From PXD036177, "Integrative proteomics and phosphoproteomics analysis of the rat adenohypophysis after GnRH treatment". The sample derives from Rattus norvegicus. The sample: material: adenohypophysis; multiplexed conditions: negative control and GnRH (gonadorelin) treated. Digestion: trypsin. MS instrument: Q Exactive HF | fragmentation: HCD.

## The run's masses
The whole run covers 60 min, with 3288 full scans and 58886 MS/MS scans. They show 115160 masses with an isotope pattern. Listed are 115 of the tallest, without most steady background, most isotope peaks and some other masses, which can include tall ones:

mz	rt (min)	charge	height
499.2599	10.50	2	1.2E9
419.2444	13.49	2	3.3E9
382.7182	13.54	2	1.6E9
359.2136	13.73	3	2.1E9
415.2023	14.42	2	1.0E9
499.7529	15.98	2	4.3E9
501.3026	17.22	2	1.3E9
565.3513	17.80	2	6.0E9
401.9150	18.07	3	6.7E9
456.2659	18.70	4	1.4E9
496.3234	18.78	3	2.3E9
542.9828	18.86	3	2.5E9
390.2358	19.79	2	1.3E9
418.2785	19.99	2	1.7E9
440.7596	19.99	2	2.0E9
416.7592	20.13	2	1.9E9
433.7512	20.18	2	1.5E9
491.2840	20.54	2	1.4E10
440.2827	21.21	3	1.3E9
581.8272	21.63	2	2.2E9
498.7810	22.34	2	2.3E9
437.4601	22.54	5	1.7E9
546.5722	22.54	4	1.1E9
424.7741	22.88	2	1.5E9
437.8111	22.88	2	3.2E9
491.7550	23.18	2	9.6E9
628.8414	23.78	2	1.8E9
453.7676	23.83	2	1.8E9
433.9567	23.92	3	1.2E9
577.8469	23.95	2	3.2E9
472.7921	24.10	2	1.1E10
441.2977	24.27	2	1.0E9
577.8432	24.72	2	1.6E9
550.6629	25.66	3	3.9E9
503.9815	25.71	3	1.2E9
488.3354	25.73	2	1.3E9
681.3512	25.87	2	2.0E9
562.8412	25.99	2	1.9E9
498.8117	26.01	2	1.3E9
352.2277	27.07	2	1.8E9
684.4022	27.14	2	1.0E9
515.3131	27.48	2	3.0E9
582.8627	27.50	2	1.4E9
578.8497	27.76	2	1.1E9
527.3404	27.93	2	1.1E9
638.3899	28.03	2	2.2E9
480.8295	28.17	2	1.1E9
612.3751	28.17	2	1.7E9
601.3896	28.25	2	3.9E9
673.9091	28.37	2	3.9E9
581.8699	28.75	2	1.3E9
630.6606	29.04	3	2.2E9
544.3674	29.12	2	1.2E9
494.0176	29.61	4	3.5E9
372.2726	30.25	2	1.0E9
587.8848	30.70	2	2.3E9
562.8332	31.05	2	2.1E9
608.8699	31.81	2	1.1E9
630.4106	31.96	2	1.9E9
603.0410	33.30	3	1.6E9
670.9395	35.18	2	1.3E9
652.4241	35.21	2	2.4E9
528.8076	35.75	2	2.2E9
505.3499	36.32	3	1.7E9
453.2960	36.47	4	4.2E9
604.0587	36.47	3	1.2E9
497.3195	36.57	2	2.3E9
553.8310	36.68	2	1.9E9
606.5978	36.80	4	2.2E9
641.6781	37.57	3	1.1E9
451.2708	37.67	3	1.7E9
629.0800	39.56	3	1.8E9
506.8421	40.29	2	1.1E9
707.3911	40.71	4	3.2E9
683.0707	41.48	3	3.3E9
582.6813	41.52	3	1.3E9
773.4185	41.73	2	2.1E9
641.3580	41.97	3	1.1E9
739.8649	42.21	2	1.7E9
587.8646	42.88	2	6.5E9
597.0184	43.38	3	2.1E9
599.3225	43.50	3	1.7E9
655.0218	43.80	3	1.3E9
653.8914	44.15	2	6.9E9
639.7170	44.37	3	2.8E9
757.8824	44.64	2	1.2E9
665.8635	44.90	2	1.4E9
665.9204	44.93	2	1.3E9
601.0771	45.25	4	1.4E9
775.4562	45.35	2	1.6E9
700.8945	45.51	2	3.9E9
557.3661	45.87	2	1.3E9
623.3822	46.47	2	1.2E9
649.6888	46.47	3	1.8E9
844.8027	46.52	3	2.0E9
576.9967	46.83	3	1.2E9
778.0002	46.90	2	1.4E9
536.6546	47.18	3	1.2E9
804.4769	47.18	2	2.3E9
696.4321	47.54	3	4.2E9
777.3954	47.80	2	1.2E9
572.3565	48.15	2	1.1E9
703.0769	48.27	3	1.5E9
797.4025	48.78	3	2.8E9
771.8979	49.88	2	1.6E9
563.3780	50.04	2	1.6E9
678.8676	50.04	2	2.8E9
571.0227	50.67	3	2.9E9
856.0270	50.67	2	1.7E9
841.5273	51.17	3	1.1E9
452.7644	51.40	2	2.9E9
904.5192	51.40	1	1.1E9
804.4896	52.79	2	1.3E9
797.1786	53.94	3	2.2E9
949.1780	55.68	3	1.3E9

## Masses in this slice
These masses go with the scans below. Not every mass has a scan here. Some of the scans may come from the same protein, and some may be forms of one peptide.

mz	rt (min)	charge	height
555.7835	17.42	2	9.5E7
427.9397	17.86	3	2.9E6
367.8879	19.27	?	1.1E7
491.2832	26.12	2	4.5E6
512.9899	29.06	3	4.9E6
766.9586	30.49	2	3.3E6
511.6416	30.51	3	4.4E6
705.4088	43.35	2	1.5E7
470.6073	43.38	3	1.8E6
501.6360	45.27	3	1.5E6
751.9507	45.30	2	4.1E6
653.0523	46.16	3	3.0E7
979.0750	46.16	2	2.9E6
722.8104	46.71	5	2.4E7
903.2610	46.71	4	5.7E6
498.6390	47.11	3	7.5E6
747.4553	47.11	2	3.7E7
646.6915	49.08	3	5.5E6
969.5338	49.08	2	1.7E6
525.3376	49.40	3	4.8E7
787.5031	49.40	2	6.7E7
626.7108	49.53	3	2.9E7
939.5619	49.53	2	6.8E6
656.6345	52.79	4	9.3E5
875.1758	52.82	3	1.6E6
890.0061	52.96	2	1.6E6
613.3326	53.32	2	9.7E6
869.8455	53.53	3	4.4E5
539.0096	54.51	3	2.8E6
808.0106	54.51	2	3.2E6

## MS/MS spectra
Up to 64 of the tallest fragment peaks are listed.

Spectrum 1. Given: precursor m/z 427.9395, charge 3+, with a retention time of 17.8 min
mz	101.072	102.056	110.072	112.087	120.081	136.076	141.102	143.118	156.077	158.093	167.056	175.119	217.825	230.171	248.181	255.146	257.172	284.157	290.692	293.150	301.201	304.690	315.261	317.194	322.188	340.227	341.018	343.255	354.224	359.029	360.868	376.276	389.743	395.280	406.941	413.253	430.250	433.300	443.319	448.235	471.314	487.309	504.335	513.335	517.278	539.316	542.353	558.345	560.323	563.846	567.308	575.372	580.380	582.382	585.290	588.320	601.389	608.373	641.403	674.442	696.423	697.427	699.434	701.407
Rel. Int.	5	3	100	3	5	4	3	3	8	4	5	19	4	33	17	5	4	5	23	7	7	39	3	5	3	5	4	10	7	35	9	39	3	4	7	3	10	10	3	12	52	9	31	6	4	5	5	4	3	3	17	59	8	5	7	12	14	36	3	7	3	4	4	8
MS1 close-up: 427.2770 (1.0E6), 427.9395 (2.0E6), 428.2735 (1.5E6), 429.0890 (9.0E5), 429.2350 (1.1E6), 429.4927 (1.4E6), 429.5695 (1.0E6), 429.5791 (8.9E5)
Annotated peaks: 376.276 (y1 +K(+229.16)); 504.335 (y2 +Q); 575.372 (y3 +A); 674.442 (y4 +V); 343.255 (b1 +(+229.16)-L); 471.314 (b2 +Q); 608.373 (b3 +H); 304.690 (b3^2+); 354.224 (b4^2+ +V); 389.743 (b5^2+ +A); 487.309 (y2-NH3); 558.345 (y3-NH3); 315.261 (a1); 443.319 (a2); 580.380 (a3); 641.403 (parent^2+); 101.072 (immonium Q); 110.072 (immonium H); 230.171 (tag ion)
Candidate: (+229.16)-LQHVAQK(+229.16)
Conf.: very strong
Could also be: -
Protein: A-kinase anchoring protein 9 (Akap9, A0A0G2K548)

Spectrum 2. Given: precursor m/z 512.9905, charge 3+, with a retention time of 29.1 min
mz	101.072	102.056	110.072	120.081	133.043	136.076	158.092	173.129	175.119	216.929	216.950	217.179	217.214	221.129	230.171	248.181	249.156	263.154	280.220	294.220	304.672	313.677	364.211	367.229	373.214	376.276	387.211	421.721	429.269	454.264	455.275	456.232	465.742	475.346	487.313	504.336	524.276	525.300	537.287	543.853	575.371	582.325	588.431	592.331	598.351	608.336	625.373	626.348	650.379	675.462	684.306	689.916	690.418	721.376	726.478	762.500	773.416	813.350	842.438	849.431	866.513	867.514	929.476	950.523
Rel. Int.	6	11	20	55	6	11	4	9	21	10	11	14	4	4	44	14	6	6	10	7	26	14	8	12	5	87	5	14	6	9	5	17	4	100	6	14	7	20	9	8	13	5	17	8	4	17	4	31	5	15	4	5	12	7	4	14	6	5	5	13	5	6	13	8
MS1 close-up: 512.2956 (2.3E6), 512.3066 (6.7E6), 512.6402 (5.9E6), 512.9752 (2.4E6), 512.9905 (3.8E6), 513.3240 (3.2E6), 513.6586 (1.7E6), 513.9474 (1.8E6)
Annotated peaks: 175.119 (y1 +R); 950.523 (y8); 294.220 (b1^2+ +(+229.16)-K(+229.16)); 543.853 (b6^2+); 625.373 (b7^2+ +Y); 158.092 (y1-NH3); 136.076 (immonium Y); 230.171 (tag ion)
Candidate: (+229.16)-K(+229.16)PSTITYLR
Conf.: strong
Could also be: -
Protein: Transmembrane protein 69 (Tmem69, B1WBX2)
Probable second peptide in the scan: (+229.16)-HSATFSSIVK(+229.16)/3 at m/z 512.31, with 376.276 (y1); 454.264 (b2); 475.346 (y2); 525.300 (b3); 588.431 (y3); 626.348 (b4); 675.462 (y4); 773.416 (b5)

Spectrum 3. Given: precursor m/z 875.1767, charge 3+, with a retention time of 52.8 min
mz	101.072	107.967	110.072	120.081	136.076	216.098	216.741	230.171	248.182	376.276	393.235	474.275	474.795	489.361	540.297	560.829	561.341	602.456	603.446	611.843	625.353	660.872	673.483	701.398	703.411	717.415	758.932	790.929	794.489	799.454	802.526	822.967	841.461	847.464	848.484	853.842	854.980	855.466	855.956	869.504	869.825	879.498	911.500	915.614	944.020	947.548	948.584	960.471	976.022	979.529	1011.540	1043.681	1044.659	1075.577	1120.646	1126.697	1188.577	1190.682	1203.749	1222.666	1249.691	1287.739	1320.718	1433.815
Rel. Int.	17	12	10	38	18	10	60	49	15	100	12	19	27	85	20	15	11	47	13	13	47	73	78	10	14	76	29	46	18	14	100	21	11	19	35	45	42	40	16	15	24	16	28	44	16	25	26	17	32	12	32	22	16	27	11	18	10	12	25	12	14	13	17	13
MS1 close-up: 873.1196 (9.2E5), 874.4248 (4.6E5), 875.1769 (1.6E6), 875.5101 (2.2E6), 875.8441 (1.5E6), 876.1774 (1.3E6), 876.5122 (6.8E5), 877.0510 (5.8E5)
Annotated peaks: 376.276 (y1 +K(+229.16)); 489.361 (y2 +L); 602.456 (y3 +I); 673.483 (y4 +A); 802.526 (y5 +E); 915.614 (y6 +L); 1043.681 (y7 +Q); 1190.682 (y8 +M(+15.99)); 1120.646 (b5); 560.829 (b5^2+); 1249.691 (b6 +E); 625.353 (b6^2+); 1320.718 (b7 +A); 660.872 (b7^2+); 1433.815 (b8 +L); 717.415 (b8^2+); 790.929 (b9^2+ +M(+15.99)); 911.500 (b11^2+ +QL); 976.022 (b12^2+ +E); 1011.540 (b13^2+ +A); 1126.697 (y8-CH4SO); 853.842 (parent-CH4SO^3+); 869.504 (parent-NH3^3+); 101.072 (immonium Q); 136.076 (immonium Y); 230.171 (tag ion)
Candidate: (+229.16)-K(+229.16)NQYQEALM(+15.99)QLEAILK(+229.16)
Conf.: very strong
Could also be: -
Protein: Cytochrome P450 20A1 (Cyp20a1, Q6P7D4)

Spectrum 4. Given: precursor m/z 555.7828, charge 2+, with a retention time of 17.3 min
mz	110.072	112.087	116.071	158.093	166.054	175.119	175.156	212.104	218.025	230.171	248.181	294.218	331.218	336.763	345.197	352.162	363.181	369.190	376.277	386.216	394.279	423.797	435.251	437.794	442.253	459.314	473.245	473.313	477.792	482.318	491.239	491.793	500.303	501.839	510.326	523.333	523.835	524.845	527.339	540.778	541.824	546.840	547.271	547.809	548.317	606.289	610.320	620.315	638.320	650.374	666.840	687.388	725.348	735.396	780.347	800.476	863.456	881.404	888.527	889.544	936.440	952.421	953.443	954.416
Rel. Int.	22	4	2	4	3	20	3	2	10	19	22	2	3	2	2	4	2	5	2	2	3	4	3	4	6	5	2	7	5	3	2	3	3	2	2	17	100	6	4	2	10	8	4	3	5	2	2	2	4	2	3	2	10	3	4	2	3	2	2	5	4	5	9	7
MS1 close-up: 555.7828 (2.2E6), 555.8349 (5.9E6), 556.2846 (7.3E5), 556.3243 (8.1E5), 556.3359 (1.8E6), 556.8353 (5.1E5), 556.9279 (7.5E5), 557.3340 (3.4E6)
Annotated peaks: 175.119 (y1 +R); 386.216 (y3 +PN); 473.245 (y4 +S); 620.315 (y5 +F); 780.347 (y6 +C(+57.02)); 331.218 (b1 +(+229.16)-T); 638.320 (b3 +C(+57.02)F); 725.348 (b4 +S); 936.440 (b6 +PN); 158.093 (y1-NH3); 369.190 (y3-NH3); 610.320 (a3); 547.271 (parent-NH3^2+); 112.087 (immonium R-NH3); 230.171 (tag ion)
Candidate: (+229.16)-TC(+57.02)FSPNR
Conf.: very strong
Could also be: -
Protein: Eukaryotic translation initiation factor 3 subunit F (Eif3f, D4AC36)

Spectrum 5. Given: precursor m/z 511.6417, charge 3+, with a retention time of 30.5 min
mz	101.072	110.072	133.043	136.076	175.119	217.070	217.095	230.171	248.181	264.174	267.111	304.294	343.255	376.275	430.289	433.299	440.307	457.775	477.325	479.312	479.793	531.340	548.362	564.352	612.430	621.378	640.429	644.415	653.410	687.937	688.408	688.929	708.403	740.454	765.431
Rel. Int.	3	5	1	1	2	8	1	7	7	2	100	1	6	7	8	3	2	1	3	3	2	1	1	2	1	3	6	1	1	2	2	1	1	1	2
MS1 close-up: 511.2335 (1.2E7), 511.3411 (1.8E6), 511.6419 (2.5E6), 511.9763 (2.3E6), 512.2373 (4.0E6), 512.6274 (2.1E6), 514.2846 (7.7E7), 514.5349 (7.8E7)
Annotated peaks: 376.275 (y1 +K(+229.16)); 477.325 (y2 +T); 564.352 (y3 +S); 621.378 (y4 +G); 708.403 (y5 +S); 765.431 (y6 +G); 430.289 (b2 +(+229.16)-SL); 640.429 (b4 +PL); 612.430 (a4); 101.072 (immonium Q); 230.171 (tag ion)
Candidate: (+229.16)-SLPLQGSGSTK(+229.16)
Conf.: very strong
Could also be: -
Protein: A-kinase anchoring protein 9 (Akap9, A0A0G2K548)

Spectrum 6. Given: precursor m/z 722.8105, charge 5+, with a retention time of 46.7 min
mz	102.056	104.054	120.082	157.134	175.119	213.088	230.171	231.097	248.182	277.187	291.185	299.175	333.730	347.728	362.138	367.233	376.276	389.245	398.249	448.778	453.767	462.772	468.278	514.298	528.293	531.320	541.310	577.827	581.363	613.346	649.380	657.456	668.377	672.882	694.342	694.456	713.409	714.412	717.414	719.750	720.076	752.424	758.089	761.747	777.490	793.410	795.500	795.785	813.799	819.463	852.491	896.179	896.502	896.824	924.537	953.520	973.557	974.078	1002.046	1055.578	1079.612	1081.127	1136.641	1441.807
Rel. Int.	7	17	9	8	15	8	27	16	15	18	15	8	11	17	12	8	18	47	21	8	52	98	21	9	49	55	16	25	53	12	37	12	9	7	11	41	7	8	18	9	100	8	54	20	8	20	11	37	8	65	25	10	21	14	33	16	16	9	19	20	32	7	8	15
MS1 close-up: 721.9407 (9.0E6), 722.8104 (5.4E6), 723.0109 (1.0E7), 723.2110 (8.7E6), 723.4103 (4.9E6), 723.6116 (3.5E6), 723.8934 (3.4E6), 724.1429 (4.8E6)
Annotated peaks: 175.119 (y1 +R); 541.310 (y5); 531.320 (y7^2+ +YK(+229.16)); 672.882 (y10^2+ +PAD); 1441.807 (y11 +P); 649.380 (y13^3+ +FK(+229.16)); 1079.612 (y15^2+ +PD); 720.076 (y15^3+); 1136.641 (y16^2+ +N); 758.089 (y16^3+); 795.785 (y17^3+ +L); 819.463 (y18^3+ +A); 852.491 (y19^3+ +V); 367.233 (b1 +(+229.16)-H); 468.278 (b2 +T); 581.363 (b3 +L); 291.185 (b3^2+); 347.728 (b4^2+ +I); 795.500 (b5 +T); 398.249 (b5^2+); 924.537 (b6 +E); 462.772 (b6^2+); 1055.578 (b7 +M); 528.293 (b7^2+); 577.827 (b8^2+ +V); 613.346 (b9^2+ +A); 777.490 (b5-H2O); 389.245 (b5-H2O^2+); 453.767 (b6-H2O^2+); 213.088 (PD internal); 231.097 (TE internal); 299.175 (ALN internal); 362.138 (TEM internal); 717.414 (PDFK(+229.16) internal); 102.056 (immonium E); 104.054 (immonium M); 120.082 (immonium F); 230.171 (tag ion)
Candidate: (+229.16)-HTLITEMVALNPDFK(+229.16)PPADYK(+229.16)PPATR
Conf.: very strong
Could also be: -
Protein: Splicing factor 1 (Sf1, F1LM37)

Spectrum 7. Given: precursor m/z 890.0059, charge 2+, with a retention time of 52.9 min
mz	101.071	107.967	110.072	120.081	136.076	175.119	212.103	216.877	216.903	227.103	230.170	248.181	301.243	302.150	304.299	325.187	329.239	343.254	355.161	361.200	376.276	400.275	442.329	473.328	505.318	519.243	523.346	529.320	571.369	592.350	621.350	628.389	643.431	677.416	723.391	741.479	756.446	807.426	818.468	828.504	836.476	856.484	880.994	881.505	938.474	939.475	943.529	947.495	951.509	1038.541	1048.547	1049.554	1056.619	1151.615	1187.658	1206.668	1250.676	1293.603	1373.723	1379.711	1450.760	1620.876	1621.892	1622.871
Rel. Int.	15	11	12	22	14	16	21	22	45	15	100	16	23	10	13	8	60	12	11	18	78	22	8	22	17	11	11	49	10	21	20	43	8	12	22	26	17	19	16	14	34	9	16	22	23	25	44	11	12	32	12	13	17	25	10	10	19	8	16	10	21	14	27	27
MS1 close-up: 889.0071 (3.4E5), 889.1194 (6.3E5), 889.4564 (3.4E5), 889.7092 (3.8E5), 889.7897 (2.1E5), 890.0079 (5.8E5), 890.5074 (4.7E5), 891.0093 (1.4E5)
Annotated peaks: 376.276 (y1 +K(+229.16)); 505.318 (y2 +E); 592.350 (y3 +S); 723.391 (y4 +M); 836.476 (y5 +I); 951.509 (y6 +D); 1038.541 (y7 +S); 1151.615 (y8 +L); 1250.676 (y9 +V); 1379.711 (y10 +E); 1450.760 (y11 +A); 329.239 (b1 +(+229.16)-V); 400.275 (b2 +A); 529.320 (b3 +E); 628.389 (b4 +V); 741.479 (b5 +L); 828.504 (b6 +S); 943.529 (b7 +D); 1056.619 (b8 +I); 1187.658 (b9 +M); 818.468 (y5-H2O); 301.243 (a1); 880.994 (parent-H2O^2+); 881.505 (parent-NH3^2+); 230.170 (tag ion)
Candidate: (+229.16)-VAEVLSDIMSEK(+229.16)
Conf.: very strong
Could also be: -
Protein: A-kinase anchoring protein 9 (Akap9, A0A0G2K548)

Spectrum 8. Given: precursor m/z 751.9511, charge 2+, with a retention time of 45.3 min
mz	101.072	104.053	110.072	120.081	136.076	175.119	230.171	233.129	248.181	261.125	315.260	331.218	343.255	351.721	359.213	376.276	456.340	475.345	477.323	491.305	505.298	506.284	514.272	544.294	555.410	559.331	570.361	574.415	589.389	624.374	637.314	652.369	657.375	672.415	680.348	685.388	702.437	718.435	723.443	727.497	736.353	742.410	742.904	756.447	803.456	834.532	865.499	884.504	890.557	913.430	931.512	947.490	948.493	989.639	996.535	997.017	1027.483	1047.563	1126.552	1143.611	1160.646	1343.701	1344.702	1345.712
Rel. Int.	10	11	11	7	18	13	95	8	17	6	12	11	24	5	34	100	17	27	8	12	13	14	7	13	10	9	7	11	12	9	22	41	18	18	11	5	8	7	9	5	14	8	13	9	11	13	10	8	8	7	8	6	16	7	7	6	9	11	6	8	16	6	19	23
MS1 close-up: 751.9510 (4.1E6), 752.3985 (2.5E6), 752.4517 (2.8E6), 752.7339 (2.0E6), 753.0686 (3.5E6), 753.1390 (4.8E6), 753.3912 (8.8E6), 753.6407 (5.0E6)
Annotated peaks: 175.119 (y1 +R); 514.272 (y5); 948.493 (y9); 1047.563 (y10 +V); 1160.646 (y11 +L); 343.255 (b1 +(+229.16)-I); 456.340 (b2 +L); 555.410 (b3 +V); 727.497 (b5 +TA); 890.557 (b6 +Y); 1143.611 (y11-NH3); 315.260 (a1); 136.076 (immonium Y); 230.171 (tag ion)
Candidate: (+229.16)-ILVTAYVPNAGR
Conf.: very strong
Could also be: -
Protein: DNA repair nuclease/redox regulator APEX1 (Apex1, P43138)

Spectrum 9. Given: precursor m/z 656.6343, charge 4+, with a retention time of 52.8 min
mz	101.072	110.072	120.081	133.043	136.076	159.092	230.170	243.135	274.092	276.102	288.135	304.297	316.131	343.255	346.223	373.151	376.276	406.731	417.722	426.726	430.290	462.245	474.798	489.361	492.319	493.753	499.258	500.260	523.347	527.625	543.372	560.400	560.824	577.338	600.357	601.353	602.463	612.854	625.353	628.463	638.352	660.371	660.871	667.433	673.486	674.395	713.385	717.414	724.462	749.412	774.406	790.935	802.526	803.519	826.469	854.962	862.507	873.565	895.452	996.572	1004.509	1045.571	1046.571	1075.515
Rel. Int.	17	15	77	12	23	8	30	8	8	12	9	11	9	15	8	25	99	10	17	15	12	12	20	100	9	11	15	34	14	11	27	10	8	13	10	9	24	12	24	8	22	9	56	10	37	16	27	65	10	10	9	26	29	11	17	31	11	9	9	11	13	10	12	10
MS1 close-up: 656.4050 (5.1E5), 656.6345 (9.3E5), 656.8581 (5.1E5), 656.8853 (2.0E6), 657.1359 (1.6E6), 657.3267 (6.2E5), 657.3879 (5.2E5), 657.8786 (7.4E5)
Same neutral mass as scan 3, in a different charge state and at about the same time. Shared peaks include that scan's b6^2+, b7^2+, b8^2+, b9^2+, y1, y2, y4 and y5.
Annotated peaks: 376.276 (y1 +K(+229.16)); 489.361 (y2 +L); 673.486 (y4 +AI); 802.526 (y5 +E); 625.353 (b6^2+); 660.871 (b7^2+ +A); 717.414 (b8^2+ +L); 790.935 (b9^2+ +M(+15.99)); 854.962 (b10^2+ +Q); 101.072 (immonium Q); 136.076 (immonium Y); 230.170 (tag ion)
Candidate: (+229.16)-K(+229.16)NQYQEALM(+15.99)QLEAILK(+229.16)
Conf.: very strong
Could also be: -
Protein: Cytochrome P450 20A1 (Cyp20a1, Q6P7D4)

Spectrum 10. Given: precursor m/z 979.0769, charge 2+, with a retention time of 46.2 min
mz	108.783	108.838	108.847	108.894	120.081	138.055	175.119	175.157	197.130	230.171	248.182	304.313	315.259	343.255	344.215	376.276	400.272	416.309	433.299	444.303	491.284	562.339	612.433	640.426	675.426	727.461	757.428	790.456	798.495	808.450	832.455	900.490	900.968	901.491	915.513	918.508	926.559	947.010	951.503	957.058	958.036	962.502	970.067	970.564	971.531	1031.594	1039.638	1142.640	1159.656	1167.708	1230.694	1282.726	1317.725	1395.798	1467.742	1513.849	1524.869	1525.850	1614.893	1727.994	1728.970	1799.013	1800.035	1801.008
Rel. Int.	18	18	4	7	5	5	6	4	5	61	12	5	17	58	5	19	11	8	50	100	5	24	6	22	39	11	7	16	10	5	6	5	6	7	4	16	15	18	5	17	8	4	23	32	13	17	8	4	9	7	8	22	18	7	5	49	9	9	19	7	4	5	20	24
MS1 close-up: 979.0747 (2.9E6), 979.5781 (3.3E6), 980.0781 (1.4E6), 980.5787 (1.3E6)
Annotated peaks: 376.276 (y1 +K(+229.16)); 433.299 (y2 +G); 562.339 (y3 +E); 675.426 (y4 +I); 790.456 (y5 +D); 918.508 (y6 +Q); 1031.594 (y7 +L); 1159.656 (y8 +Q); 1230.694 (y9 +A); 1317.725 (y10 +S); 1513.849 (y12 +PV); 757.428 (y12^2+); 1614.893 (y13 +T); 343.255 (b1 +(+229.16)-L); 444.303 (b2 +T); 640.426 (b4 +PV); 727.461 (b5 +S); 798.495 (b6 +A); 926.559 (b7 +Q); 1039.638 (b8 +L); 1167.708 (b9 +Q); 1282.726 (b10 +D); 1395.798 (b11 +I); 901.491 (y6-NH3); 1142.640 (y8-NH3); 315.259 (a1); 416.309 (a2); 612.433 (a4); 970.067 (parent-H2O^2+); 970.564 (parent-NH3^2+); 197.130 (PV internal); 230.171 (tag ion)
Candidate: (+229.16)-LTPVSAQLQDIEGK(+229.16)
Conf.: very strong
Could also be: -
Protein: Cytochrome P450 20A1 (Cyp20a1, Q6P7D4)

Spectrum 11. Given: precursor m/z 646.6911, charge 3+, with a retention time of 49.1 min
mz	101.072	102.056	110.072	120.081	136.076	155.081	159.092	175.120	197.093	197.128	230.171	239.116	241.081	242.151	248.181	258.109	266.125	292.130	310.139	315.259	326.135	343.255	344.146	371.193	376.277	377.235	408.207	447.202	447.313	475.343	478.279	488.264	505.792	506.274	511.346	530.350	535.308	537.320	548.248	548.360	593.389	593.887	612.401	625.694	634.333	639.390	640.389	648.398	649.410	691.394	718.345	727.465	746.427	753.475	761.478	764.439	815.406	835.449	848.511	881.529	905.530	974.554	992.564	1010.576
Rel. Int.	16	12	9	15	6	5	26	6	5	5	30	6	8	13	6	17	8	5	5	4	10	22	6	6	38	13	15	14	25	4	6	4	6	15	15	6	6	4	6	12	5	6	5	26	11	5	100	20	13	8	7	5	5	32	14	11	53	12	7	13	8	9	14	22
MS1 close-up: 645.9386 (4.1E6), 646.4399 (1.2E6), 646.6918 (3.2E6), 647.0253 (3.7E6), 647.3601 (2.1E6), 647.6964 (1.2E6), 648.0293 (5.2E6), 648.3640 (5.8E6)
Annotated peaks: 310.139 (y2 +QY); 447.202 (y3 +H); 548.248 (y4 +T); 815.406 (y7 +PGL); 408.207 (y7^2+); 343.255 (b1 +(+229.16)-L); 511.346 (b3 +PA); 640.389 (b4 +E); 753.475 (b5 +L); 881.529 (b6 +Q); 1010.576 (b7 +E); 292.130 (y2-H2O); 992.564 (b7-H2O); 315.259 (a1); 371.193 (ELQ internal); 506.274 (PGLTH internal); 634.333 (PGLTHQ internal); 101.072 (immonium Q); 102.056 (immonium E); 110.072 (immonium H); 136.076 (immonium Y); 230.171 (tag ion)
Candidate: (+229.16)-LPAELQELPGLTHQY
Conf.: very strong
Could also be: -
Protein: DNA repair nuclease/redox regulator APEX1 (Apex1, P43138)

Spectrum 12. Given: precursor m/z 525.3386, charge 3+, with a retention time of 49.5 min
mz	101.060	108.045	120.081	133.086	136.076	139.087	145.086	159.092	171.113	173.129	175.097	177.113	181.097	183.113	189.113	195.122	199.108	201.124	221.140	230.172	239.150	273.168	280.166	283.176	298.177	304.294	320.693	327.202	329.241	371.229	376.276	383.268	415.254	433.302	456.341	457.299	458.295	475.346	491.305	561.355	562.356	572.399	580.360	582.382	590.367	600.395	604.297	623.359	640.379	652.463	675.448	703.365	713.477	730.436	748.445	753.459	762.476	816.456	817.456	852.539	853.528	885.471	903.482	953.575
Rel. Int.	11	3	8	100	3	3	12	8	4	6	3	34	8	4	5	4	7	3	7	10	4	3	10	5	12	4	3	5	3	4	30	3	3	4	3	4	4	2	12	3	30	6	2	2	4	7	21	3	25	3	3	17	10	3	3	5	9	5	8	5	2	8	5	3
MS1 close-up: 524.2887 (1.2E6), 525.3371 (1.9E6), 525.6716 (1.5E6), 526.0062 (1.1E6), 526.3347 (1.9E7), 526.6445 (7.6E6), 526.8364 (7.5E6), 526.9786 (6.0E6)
Annotated peaks: 376.276 (y1 +K(+229.16)); 491.305 (y2 +D); 590.367 (y3 +V); 748.445 (y5 +GT); 329.241 (b1 +(+229.16)-V); 600.395 (b4 +IGT); 713.477 (b5 +L); 730.436 (y5-H2O); 582.382 (b4-H2O); 572.399 (a4); 230.172 (tag ion)
Candidate: (+229.16)-VIGTLLGTVDK(+229.16)
Conf.: strong
Could also be: -
Protein: Eukaryotic translation initiation factor 3 subunit F (Eif3f, D4AC36)

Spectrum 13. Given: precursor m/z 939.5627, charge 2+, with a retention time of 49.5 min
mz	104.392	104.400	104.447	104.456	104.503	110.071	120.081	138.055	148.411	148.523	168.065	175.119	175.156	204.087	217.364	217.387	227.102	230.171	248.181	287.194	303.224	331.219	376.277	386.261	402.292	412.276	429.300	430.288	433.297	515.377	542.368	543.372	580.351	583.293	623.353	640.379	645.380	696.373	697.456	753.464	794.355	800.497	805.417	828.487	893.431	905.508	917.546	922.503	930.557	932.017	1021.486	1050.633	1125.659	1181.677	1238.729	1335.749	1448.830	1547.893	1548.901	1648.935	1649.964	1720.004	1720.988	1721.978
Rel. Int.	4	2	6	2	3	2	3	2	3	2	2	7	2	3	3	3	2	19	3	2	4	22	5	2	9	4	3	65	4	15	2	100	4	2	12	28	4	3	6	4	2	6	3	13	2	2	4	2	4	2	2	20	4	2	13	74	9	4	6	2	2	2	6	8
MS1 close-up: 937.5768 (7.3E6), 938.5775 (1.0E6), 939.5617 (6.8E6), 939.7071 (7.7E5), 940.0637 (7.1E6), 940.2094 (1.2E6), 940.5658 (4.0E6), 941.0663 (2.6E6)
Annotated peaks: 175.119 (y1 +R); 640.379 (y6); 753.464 (y7 +I); 1050.633 (y10 +PTV); 1181.677 (y11 +M); 1335.749 (y13 +PG); 1448.830 (y14 +I); 1547.893 (y15 +V); 331.219 (b1 +(+229.16)-T); 430.288 (b2 +V); 543.372 (b3 +I); 828.487 (b6 +PGM); 1125.659 (b9 +PTV); 623.353 (y6-NH3); 412.276 (b2-H2O); 303.224 (a1); 402.292 (a2); 515.377 (a3); 800.497 (a6); 930.557 (parent-H2O^2+); 583.293 (PGMPTV internal); 230.171 (tag ion); 1548.901 (y15 M+1)
Candidate: (+229.16)-TVIPGMPTVIPPGLTR
Conf.: very strong
Could also be: -
Protein: Splicing factor 1 (Sf1, F1LM37)

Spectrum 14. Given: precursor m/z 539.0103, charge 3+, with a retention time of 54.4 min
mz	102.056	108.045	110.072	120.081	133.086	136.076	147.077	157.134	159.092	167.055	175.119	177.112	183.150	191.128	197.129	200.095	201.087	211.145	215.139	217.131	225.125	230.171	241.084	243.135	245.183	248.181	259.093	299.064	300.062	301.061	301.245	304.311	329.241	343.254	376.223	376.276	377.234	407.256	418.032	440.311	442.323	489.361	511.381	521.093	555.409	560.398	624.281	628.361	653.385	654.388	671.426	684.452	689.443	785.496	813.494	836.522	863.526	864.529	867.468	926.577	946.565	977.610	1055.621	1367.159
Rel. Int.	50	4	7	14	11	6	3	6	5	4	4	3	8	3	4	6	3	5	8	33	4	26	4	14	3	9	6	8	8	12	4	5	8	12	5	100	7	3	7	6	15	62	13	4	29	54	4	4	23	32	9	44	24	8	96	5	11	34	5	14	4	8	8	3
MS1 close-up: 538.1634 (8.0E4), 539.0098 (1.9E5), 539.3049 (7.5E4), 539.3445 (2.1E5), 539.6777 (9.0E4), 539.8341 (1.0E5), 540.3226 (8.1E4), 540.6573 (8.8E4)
Annotated peaks: 376.276 (y1 +K(+229.16)); 489.361 (y2 +L); 245.183 (y2^2+); 560.398 (y3 +A); 689.443 (y4 +E); 329.241 (b1 +(+229.16)-V); 442.323 (b2 +L); 555.409 (b3 +L); 684.452 (b4 +E); 813.494 (b5 +E); 926.577 (b6 +L); 1055.621 (b7 +E); 671.426 (y4-H2O); 785.496 (y5-NH3); 301.245 (a1); 201.087 (EA internal); 215.139 (LE-CO internal); 225.125 (LE-H2O internal); 241.084 (EE-H2O internal); 243.135 (LE internal); 259.093 (EE internal); 102.056 (immonium E); 230.171 (tag ion)
Candidate: (+229.16)-VLLEELEALK(+229.16)
Conf.: very strong
Could also be: -
Protein: A-kinase anchoring protein 9 (Akap9, A0A0G2K548)

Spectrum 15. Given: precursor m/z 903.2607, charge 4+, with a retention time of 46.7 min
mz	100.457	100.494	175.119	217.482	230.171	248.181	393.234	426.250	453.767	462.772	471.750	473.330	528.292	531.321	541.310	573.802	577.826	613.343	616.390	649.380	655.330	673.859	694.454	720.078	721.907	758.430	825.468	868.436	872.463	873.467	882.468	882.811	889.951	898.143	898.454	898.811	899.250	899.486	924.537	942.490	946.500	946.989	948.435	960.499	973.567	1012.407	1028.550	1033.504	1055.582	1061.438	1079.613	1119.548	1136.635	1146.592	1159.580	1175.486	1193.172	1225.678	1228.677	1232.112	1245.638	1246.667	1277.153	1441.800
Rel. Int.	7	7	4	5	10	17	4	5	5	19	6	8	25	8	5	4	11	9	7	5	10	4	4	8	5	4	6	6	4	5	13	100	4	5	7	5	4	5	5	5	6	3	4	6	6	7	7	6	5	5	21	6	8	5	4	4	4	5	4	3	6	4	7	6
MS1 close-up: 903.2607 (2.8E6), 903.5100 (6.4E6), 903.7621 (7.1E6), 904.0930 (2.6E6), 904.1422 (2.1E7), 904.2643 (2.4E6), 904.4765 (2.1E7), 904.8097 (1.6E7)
Same neutral mass as scan 6, at another charge and at about the same time. Shared peaks include that scan's y1, y5, y7^2+, y11, y13^3+, y15^2+, y15^3+ and y16^2+.
Annotated peaks: 175.119 (y1 +R); 541.310 (y5); 531.321 (y7^2+ +YK(+229.16)); 1441.800 (y11); 973.567 (y13^2+ +FK(+229.16)); 649.380 (y13^3+); 1079.613 (y15^2+ +PD); 720.078 (y15^3+); 1136.635 (y16^2+ +N); 1193.172 (y17^2+ +L); 1228.677 (y18^2+ +A); 694.454 (b4); 924.537 (b6 +TE); 462.772 (b6^2+); 1055.582 (b7 +M); 528.292 (b7^2+); 577.826 (b8^2+ +V); 1225.678 (b9 +A); 613.343 (b9^2+); 426.250 (y4-H2O); 453.767 (b6-H2O^2+); 230.171 (tag ion)
Candidate: (+229.16)-HTLITEMVALNPDFK(+229.16)PPADYK(+229.16)PPATR
Conf.: strong
Could also be: -
Protein: Splicing factor 1 (Sf1, F1LM37)

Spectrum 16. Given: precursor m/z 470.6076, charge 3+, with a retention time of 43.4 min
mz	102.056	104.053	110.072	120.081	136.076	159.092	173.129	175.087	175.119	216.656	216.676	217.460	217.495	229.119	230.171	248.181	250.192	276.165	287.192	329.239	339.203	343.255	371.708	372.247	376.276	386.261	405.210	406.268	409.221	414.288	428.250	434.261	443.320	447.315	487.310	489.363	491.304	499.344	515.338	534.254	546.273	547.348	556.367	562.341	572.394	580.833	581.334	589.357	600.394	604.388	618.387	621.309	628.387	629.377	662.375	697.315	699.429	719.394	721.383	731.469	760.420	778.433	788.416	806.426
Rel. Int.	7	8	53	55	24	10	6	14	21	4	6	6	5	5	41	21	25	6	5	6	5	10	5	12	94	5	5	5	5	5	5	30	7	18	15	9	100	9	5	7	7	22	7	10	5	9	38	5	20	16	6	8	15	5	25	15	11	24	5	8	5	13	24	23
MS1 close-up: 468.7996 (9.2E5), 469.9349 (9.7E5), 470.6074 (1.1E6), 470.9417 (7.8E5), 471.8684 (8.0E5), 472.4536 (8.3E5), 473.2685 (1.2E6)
Annotated peaks: 376.276 (y1 +K(+229.16)); 491.304 (y2 +D); 604.388 (y3 +L); 287.192 (b1 +(+229.16)-G); 434.261 (b2 +F); 547.348 (b3 +L); 662.375 (b4 +D); 719.394 (b5 +G); 806.426 (b6 +S); 788.416 (b6-H2O); 406.268 (a2); 778.433 (a6); 229.119 (LD internal); 120.081 (immonium F); 230.171 (tag ion)
Candidate: (+229.16)-GFLDGSLDK(+229.16)
Conf.: very strong
Could also be: -
Protein: Cytochrome P450 20A1 (Cyp20a1, Q6P7D4)

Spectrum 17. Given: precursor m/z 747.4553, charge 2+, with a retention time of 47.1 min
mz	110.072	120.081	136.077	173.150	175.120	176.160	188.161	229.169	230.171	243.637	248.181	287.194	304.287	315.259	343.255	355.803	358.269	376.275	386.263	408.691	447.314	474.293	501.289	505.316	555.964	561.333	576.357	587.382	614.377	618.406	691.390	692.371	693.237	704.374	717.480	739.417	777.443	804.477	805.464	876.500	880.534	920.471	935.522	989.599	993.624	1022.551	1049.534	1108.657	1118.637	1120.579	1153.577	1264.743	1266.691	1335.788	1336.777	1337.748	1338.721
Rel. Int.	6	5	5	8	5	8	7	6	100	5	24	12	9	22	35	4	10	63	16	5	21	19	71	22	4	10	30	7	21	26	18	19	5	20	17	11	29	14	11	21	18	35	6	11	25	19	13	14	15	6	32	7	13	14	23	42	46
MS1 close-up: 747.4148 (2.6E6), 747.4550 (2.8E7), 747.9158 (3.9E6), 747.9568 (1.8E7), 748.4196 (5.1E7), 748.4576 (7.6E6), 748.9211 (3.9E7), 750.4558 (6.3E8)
Annotated peaks: 376.275 (y1 +K(+229.16)); 505.316 (y2 +E); 618.406 (y3 +L); 717.480 (y4 +V); 880.534 (y5 +Y); 993.624 (y6 +L); 1108.657 (y7 +D); 287.194 (b1 +(+229.16)-G); 386.263 (b2 +V); 501.289 (b3 +D); 614.377 (b4 +L); 777.443 (b5 +Y); 876.500 (b6 +V); 989.599 (b7 +L); 1118.637 (b8 +E); 358.269 (a2); 136.077 (immonium Y); 230.171 (tag ion)
Candidate: (+229.16)-GVDLYVLEK(+229.16)
Conf.: very strong
Could also be: -
Protein: non-specific serine/threonine protein kinase (Tp53rka, A6JXF6)
Probable second peptide in the scan: (+229.16)-IMSMIDEAK(+229.16)/2 at m/z 748.42, with 447.314 (y2); 561.333 (b3); 576.357 (y3); 691.390 (y4); 692.371 (b4); 804.477 (y5); 1022.551 (y7); 1049.534 (b7)

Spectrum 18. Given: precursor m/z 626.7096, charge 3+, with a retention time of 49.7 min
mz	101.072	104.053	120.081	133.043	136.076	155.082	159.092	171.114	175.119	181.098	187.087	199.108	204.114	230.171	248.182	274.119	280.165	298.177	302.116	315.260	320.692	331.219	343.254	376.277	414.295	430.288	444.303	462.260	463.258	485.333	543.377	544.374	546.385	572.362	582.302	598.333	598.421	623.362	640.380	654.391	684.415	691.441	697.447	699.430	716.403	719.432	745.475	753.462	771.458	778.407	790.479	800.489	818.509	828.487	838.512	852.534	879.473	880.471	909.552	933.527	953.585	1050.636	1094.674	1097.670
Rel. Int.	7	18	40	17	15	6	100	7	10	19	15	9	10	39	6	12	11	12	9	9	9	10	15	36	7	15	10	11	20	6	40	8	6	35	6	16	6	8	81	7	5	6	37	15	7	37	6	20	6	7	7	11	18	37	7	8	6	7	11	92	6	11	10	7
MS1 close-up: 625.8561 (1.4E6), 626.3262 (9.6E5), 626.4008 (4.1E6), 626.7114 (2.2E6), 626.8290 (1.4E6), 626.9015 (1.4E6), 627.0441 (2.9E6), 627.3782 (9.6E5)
The same neutral mass as scan 13, in a different charge state and at about the same time. Recurring here: that scan's b1, b2, b3, b6, y1, y6, y7 and y10.
Annotated peaks: 175.119 (y1 +R); 640.380 (y6); 320.692 (y6^2+); 753.462 (y7 +I); 852.534 (y8 +V); 953.585 (y9 +T); 1050.636 (y10 +P); 331.219 (b1 +(+229.16)-T); 430.288 (b2 +V); 543.377 (b3 +I); 697.447 (b5 +PG); 828.487 (b6 +M); 716.403 (y14-NH3^2+); 800.489 (a6); 280.165 (PTV-H2O internal); 298.177 (PTV internal); 104.053 (immonium M); 230.171 (tag ion)
Candidate: (+229.16)-TVIPGMPTVIPPGLTR
Conf.: very strong
Could also be: -
Protein: Splicing factor 1 (Sf1, F1LM37)
Probable second peptide in the scan: (+229.16)-IAALFMK(+229.16)/2 at m/z 626.40, with 376.277 (y1); 414.295 (b2); 485.333 (b3); 654.391 (y3); 838.512 (y5); 909.552 (y6)

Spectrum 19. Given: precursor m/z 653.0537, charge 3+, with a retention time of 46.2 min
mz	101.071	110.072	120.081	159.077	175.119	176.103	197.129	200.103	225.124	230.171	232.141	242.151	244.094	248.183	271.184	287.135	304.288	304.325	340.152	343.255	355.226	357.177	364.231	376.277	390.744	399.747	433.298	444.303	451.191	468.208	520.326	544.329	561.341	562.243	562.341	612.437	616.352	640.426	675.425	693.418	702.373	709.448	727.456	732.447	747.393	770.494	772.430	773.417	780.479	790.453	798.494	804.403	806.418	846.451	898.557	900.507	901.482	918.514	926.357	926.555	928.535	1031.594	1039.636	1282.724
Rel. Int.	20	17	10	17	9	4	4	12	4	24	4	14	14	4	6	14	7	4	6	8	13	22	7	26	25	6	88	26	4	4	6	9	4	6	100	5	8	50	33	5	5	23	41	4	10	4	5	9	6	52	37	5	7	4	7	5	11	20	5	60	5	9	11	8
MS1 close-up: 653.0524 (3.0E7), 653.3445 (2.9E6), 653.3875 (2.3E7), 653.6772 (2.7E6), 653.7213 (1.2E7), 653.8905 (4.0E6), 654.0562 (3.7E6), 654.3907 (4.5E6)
The same neutral mass as scan 10, at another charge and at about the same time. The peaks in common include scan 10's b10, y1, y2, y3, y4, y5, y6 and y7.
Annotated peaks: 376.277 (y1 +K(+229.16)); 433.298 (y2 +G); 562.341 (y3 +E); 675.425 (y4 +I); 790.453 (y5 +D); 918.514 (y6 +Q); 1031.594 (y7 +L); 343.255 (b1 +(+229.16)-L); 444.303 (b2 +T); 640.426 (b4 +PV); 727.456 (b5 +S); 798.494 (b6 +A); 926.555 (b7 +Q); 1039.636 (b8 +L); 1282.724 (b10 +QD); 544.329 (y3-H2O); 900.507 (y6-H2O); 901.482 (y6-NH3); 709.448 (b5-H2O); 780.479 (b6-H2O); 898.557 (a7); 159.077 (SA internal); 197.129 (PV internal); 200.103 (AQ internal); 242.151 (QL internal); 244.094 (QD internal); 287.135 (SAQ internal); 357.177 (LQD internal); 101.071 (immonium Q); 230.171 (tag ion)
Candidate: (+229.16)-LTPVSAQLQDIEGK(+229.16)
Conf.: very strong
Could also be: -
Protein: Cytochrome P450 20A1 (Cyp20a1, Q6P7D4)

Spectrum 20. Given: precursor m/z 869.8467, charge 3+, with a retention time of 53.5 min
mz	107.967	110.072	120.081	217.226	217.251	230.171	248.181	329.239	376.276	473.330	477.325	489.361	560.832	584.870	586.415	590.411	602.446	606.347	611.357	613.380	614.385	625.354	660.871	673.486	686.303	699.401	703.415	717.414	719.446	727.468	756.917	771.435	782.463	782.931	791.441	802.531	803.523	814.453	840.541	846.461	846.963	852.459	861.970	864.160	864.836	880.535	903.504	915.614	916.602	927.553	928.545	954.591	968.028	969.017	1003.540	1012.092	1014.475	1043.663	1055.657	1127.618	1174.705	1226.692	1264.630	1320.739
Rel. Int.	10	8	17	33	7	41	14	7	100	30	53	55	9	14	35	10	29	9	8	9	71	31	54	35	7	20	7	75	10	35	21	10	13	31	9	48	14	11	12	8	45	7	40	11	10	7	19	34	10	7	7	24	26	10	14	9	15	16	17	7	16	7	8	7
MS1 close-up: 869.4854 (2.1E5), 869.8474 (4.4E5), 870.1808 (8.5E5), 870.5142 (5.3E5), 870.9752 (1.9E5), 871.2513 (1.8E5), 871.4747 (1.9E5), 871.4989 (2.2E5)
Relative to scan 9, the neutral mass is about 15.99 Da lighter. Shared peaks include scan 9's b6^2+, b7^2+, b8^2+, y1, y2, y4 and y5. Moved by the same mass, divided by the ion's charge: that scan's b9^2+ to 782.931, b10^2+ to 846.963.
Annotated peaks: 376.276 (y1 +K(+229.16)); 489.361 (y2 +L); 602.446 (y3 +I); 673.486 (y4 +A); 802.531 (y5 +E); 915.614 (y6 +L); 1043.663 (y7 +Q); 1174.705 (y8 +M); 560.832 (b5^2+); 625.354 (b6^2+ +E); 1320.739 (b7 +A); 660.871 (b7^2+); 717.414 (b8^2+ +L); 782.931 (b9^2+ +M); 846.963 (b10^2+ +Q); 903.504 (b11^2+ +L); 968.028 (b12^2+ +E); 1003.540 (b13^2+ +A); 864.160 (parent-NH3^3+); 230.171 (tag ion)
Candidate: (+229.16)-K(+229.16)NQYQEALMQLEAILK(+229.16)
Conf.: very strong
Could also be: -
Protein: Cytochrome P450 20A1 (Cyp20a1, Q6P7D4)

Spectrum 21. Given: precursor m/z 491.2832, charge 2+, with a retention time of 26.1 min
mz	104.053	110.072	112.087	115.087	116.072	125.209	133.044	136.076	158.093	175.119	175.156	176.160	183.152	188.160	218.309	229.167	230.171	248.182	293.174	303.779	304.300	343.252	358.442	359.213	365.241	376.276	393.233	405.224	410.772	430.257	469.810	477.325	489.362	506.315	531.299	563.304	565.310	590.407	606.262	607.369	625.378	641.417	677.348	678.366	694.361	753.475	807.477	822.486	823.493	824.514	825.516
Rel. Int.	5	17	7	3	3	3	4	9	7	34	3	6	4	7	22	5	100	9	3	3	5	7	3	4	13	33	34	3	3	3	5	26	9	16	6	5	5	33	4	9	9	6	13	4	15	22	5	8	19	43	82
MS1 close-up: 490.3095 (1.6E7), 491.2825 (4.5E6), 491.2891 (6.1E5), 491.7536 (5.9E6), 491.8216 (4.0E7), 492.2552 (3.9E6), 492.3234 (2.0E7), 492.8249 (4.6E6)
Annotated peaks: no assignments
Candidate: no reliable match

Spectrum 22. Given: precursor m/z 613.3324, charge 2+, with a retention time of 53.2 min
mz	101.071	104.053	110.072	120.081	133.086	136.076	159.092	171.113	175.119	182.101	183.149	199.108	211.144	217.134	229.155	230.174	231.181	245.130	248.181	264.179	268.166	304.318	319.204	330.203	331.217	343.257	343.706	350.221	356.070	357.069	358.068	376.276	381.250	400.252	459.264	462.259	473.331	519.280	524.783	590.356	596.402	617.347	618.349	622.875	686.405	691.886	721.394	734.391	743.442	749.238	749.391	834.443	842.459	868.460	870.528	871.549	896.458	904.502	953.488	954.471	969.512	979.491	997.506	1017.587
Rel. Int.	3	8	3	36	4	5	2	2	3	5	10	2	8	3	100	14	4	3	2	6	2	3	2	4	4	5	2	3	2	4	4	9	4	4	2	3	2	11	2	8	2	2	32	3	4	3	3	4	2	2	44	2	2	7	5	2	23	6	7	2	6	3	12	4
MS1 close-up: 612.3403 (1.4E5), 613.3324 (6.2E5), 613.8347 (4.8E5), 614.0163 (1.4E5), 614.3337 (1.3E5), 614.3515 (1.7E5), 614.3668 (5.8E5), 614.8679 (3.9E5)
Annotated peaks: 229.155 (y2 +PL); 330.203 (y3 +T); 331.217 (b1 +(+229.16)-T); 462.259 (b2 +M); 519.280 (b3 +G); 618.349 (b4 +V); 749.391 (b5 +M); 896.458 (b6 +F); 997.506 (b7 +T); 211.144 (y2-H2O); 459.264 (y4-H2O); 979.491 (b7-H2O); 590.356 (a4); 721.394 (a5); 868.460 (a6); 969.512 (a7); 171.113 (TP-CO internal); 199.108 (TP internal); 104.053 (immonium M); 120.081 (immonium F)
Candidate: (+229.16)-TMGVMFTPL
Conf.: very strong
Could also be: -
Protein: Eukaryotic translation initiation factor 3 subunit F (Eif3f, D4AC36)

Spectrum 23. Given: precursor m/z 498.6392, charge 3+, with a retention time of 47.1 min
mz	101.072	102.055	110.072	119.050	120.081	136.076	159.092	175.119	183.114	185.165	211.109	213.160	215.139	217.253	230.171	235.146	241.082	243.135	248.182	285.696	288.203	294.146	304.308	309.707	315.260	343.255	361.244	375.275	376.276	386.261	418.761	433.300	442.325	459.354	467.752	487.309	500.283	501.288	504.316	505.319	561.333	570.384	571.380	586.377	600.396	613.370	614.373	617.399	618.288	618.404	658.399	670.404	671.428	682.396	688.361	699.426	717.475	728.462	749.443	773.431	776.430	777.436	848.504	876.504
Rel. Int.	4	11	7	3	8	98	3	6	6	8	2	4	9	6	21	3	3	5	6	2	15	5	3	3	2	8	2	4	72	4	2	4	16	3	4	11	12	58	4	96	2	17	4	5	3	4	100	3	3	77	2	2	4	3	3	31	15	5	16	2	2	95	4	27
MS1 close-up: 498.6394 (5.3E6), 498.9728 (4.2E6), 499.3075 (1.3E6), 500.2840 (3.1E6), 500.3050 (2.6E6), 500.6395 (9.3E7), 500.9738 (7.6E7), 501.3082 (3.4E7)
The same neutral mass as scan 17, at another charge and at about the same time. The peaks in common include that scan's b3, b4, b5, b6, y1, y2, y3 and y4.
Annotated peaks: 376.276 (y1 +K(+229.16)); 505.319 (y2 +E); 618.404 (y3 +L); 309.707 (y3^2+); 717.475 (y4 +V); 386.261 (b2 +(+229.16)-GV); 501.288 (b3 +D); 614.373 (b4 +L); 777.436 (b5 +Y); 876.504 (b6 +V); 487.309 (y2-H2O); 600.396 (y3-H2O); 586.377 (a4); 749.443 (a5); 185.165 (VL-CO internal); 213.160 (VL internal); 215.139 (LE-CO internal); 243.135 (LE internal); 102.055 (immonium E); 136.076 (immonium Y); 230.171 (tag ion)
Candidate: (+229.16)-GVDLYVLEK(+229.16)
Conf.: very strong
Could also be: -
Protein: non-specific serine/threonine protein kinase (Tp53rka, A6JXF6)

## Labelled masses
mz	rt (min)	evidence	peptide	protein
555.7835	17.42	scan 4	(+229.16)-TC(+57.02)FSPNR	Eif3f
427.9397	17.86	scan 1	(+229.16)-LQHVAQK(+229.16)	Akap9
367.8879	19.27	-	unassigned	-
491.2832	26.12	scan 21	unassigned	-
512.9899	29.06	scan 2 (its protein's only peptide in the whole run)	(+229.16)-K(+229.16)PSTITYLR	Tmem69 (rests on one peptide)
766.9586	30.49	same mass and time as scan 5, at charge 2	(+229.16)-SLPLQGSGSTK(+229.16)	Akap9
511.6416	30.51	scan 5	(+229.16)-SLPLQGSGSTK(+229.16)	Akap9
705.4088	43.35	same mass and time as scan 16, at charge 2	(+229.16)-GFLDGSLDK(+229.16)	Cyp20a1
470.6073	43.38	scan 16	(+229.16)-GFLDGSLDK(+229.16)	Cyp20a1
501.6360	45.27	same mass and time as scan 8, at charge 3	(+229.16)-ILVTAYVPNAGR	Apex1
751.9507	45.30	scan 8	(+229.16)-ILVTAYVPNAGR	Apex1
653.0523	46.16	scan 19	(+229.16)-LTPVSAQLQDIEGK(+229.16)	Cyp20a1
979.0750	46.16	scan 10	(+229.16)-LTPVSAQLQDIEGK(+229.16)	Cyp20a1
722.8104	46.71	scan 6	(+229.16)-HTLITEMVALNPDFK(+229.16)PPADYK(+229.16)PPATR	Sf1
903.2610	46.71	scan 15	(+229.16)-HTLITEMVALNPDFK(+229.16)PPADYK(+229.16)PPATR	Sf1
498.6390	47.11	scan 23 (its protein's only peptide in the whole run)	(+229.16)-GVDLYVLEK(+229.16)	Tp53rka (rests on one peptide)
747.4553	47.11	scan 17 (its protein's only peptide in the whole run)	(+229.16)-GVDLYVLEK(+229.16)	Tp53rka (rests on one peptide)
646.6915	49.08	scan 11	(+229.16)-LPAELQELPGLTHQY	Apex1
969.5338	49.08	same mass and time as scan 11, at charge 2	(+229.16)-LPAELQELPGLTHQY	Apex1
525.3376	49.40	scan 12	(+229.16)-VIGTLLGTVDK(+229.16)	Eif3f
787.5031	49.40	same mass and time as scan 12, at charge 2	(+229.16)-VIGTLLGTVDK(+229.16)	Eif3f
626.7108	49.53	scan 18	(+229.16)-TVIPGMPTVIPPGLTR	Sf1
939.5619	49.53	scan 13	(+229.16)-TVIPGMPTVIPPGLTR	Sf1
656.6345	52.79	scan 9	(+229.16)-K(+229.16)NQYQEALM(+15.99)QLEAILK(+229.16)	Cyp20a1
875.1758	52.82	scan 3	(+229.16)-K(+229.16)NQYQEALM(+15.99)QLEAILK(+229.16)	Cyp20a1
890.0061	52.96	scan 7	(+229.16)-VAEVLSDIMSEK(+229.16)	Akap9
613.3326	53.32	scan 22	(+229.16)-TMGVMFTPL	Eif3f
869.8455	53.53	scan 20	(+229.16)-K(+229.16)NQYQEALMQLEAILK(+229.16)	Cyp20a1
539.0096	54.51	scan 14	(+229.16)-VLLEELEALK(+229.16)	Akap9
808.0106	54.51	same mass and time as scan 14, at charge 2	(+229.16)-VLLEELEALK(+229.16)	Akap9

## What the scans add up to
- Scans 1, 5, 7 and 14: 4 peptides of A-kinase anchoring protein 9 (Akap9, A0A0G2K548). These scans cover residues 1608-1617, 2458-2468, 2573-2584 and 3467-3473 of its 3847 residues.
- Scans 3, 9, 10, 16, 19 and 20: 3 peptides of Cytochrome P450 20A1 (Cyp20a1, Q6P7D4). These scans cover residues 208-216, 221-236 and 339-352 of its 462 residues.
- Scans 4, 12 and 22: 3 peptides of Eukaryotic translation initiation factor 3 subunit F (Eif3f, D4AC36). These scans cover residues 120-130, 231-239 and 259-265 of its 361 residues.
- Scans 6, 13, 15 and 18: 2 peptides of Splicing factor 1 (Sf1, F1LM37). These scans cover residues 33-48 and 112-137 of its 641 residues.
- Scans 8 and 11: 2 peptides of DNA repair nuclease/redox regulator APEX1 (Apex1, P43138). These scans cover residues 103-117 and 165-176 of its 317 residues.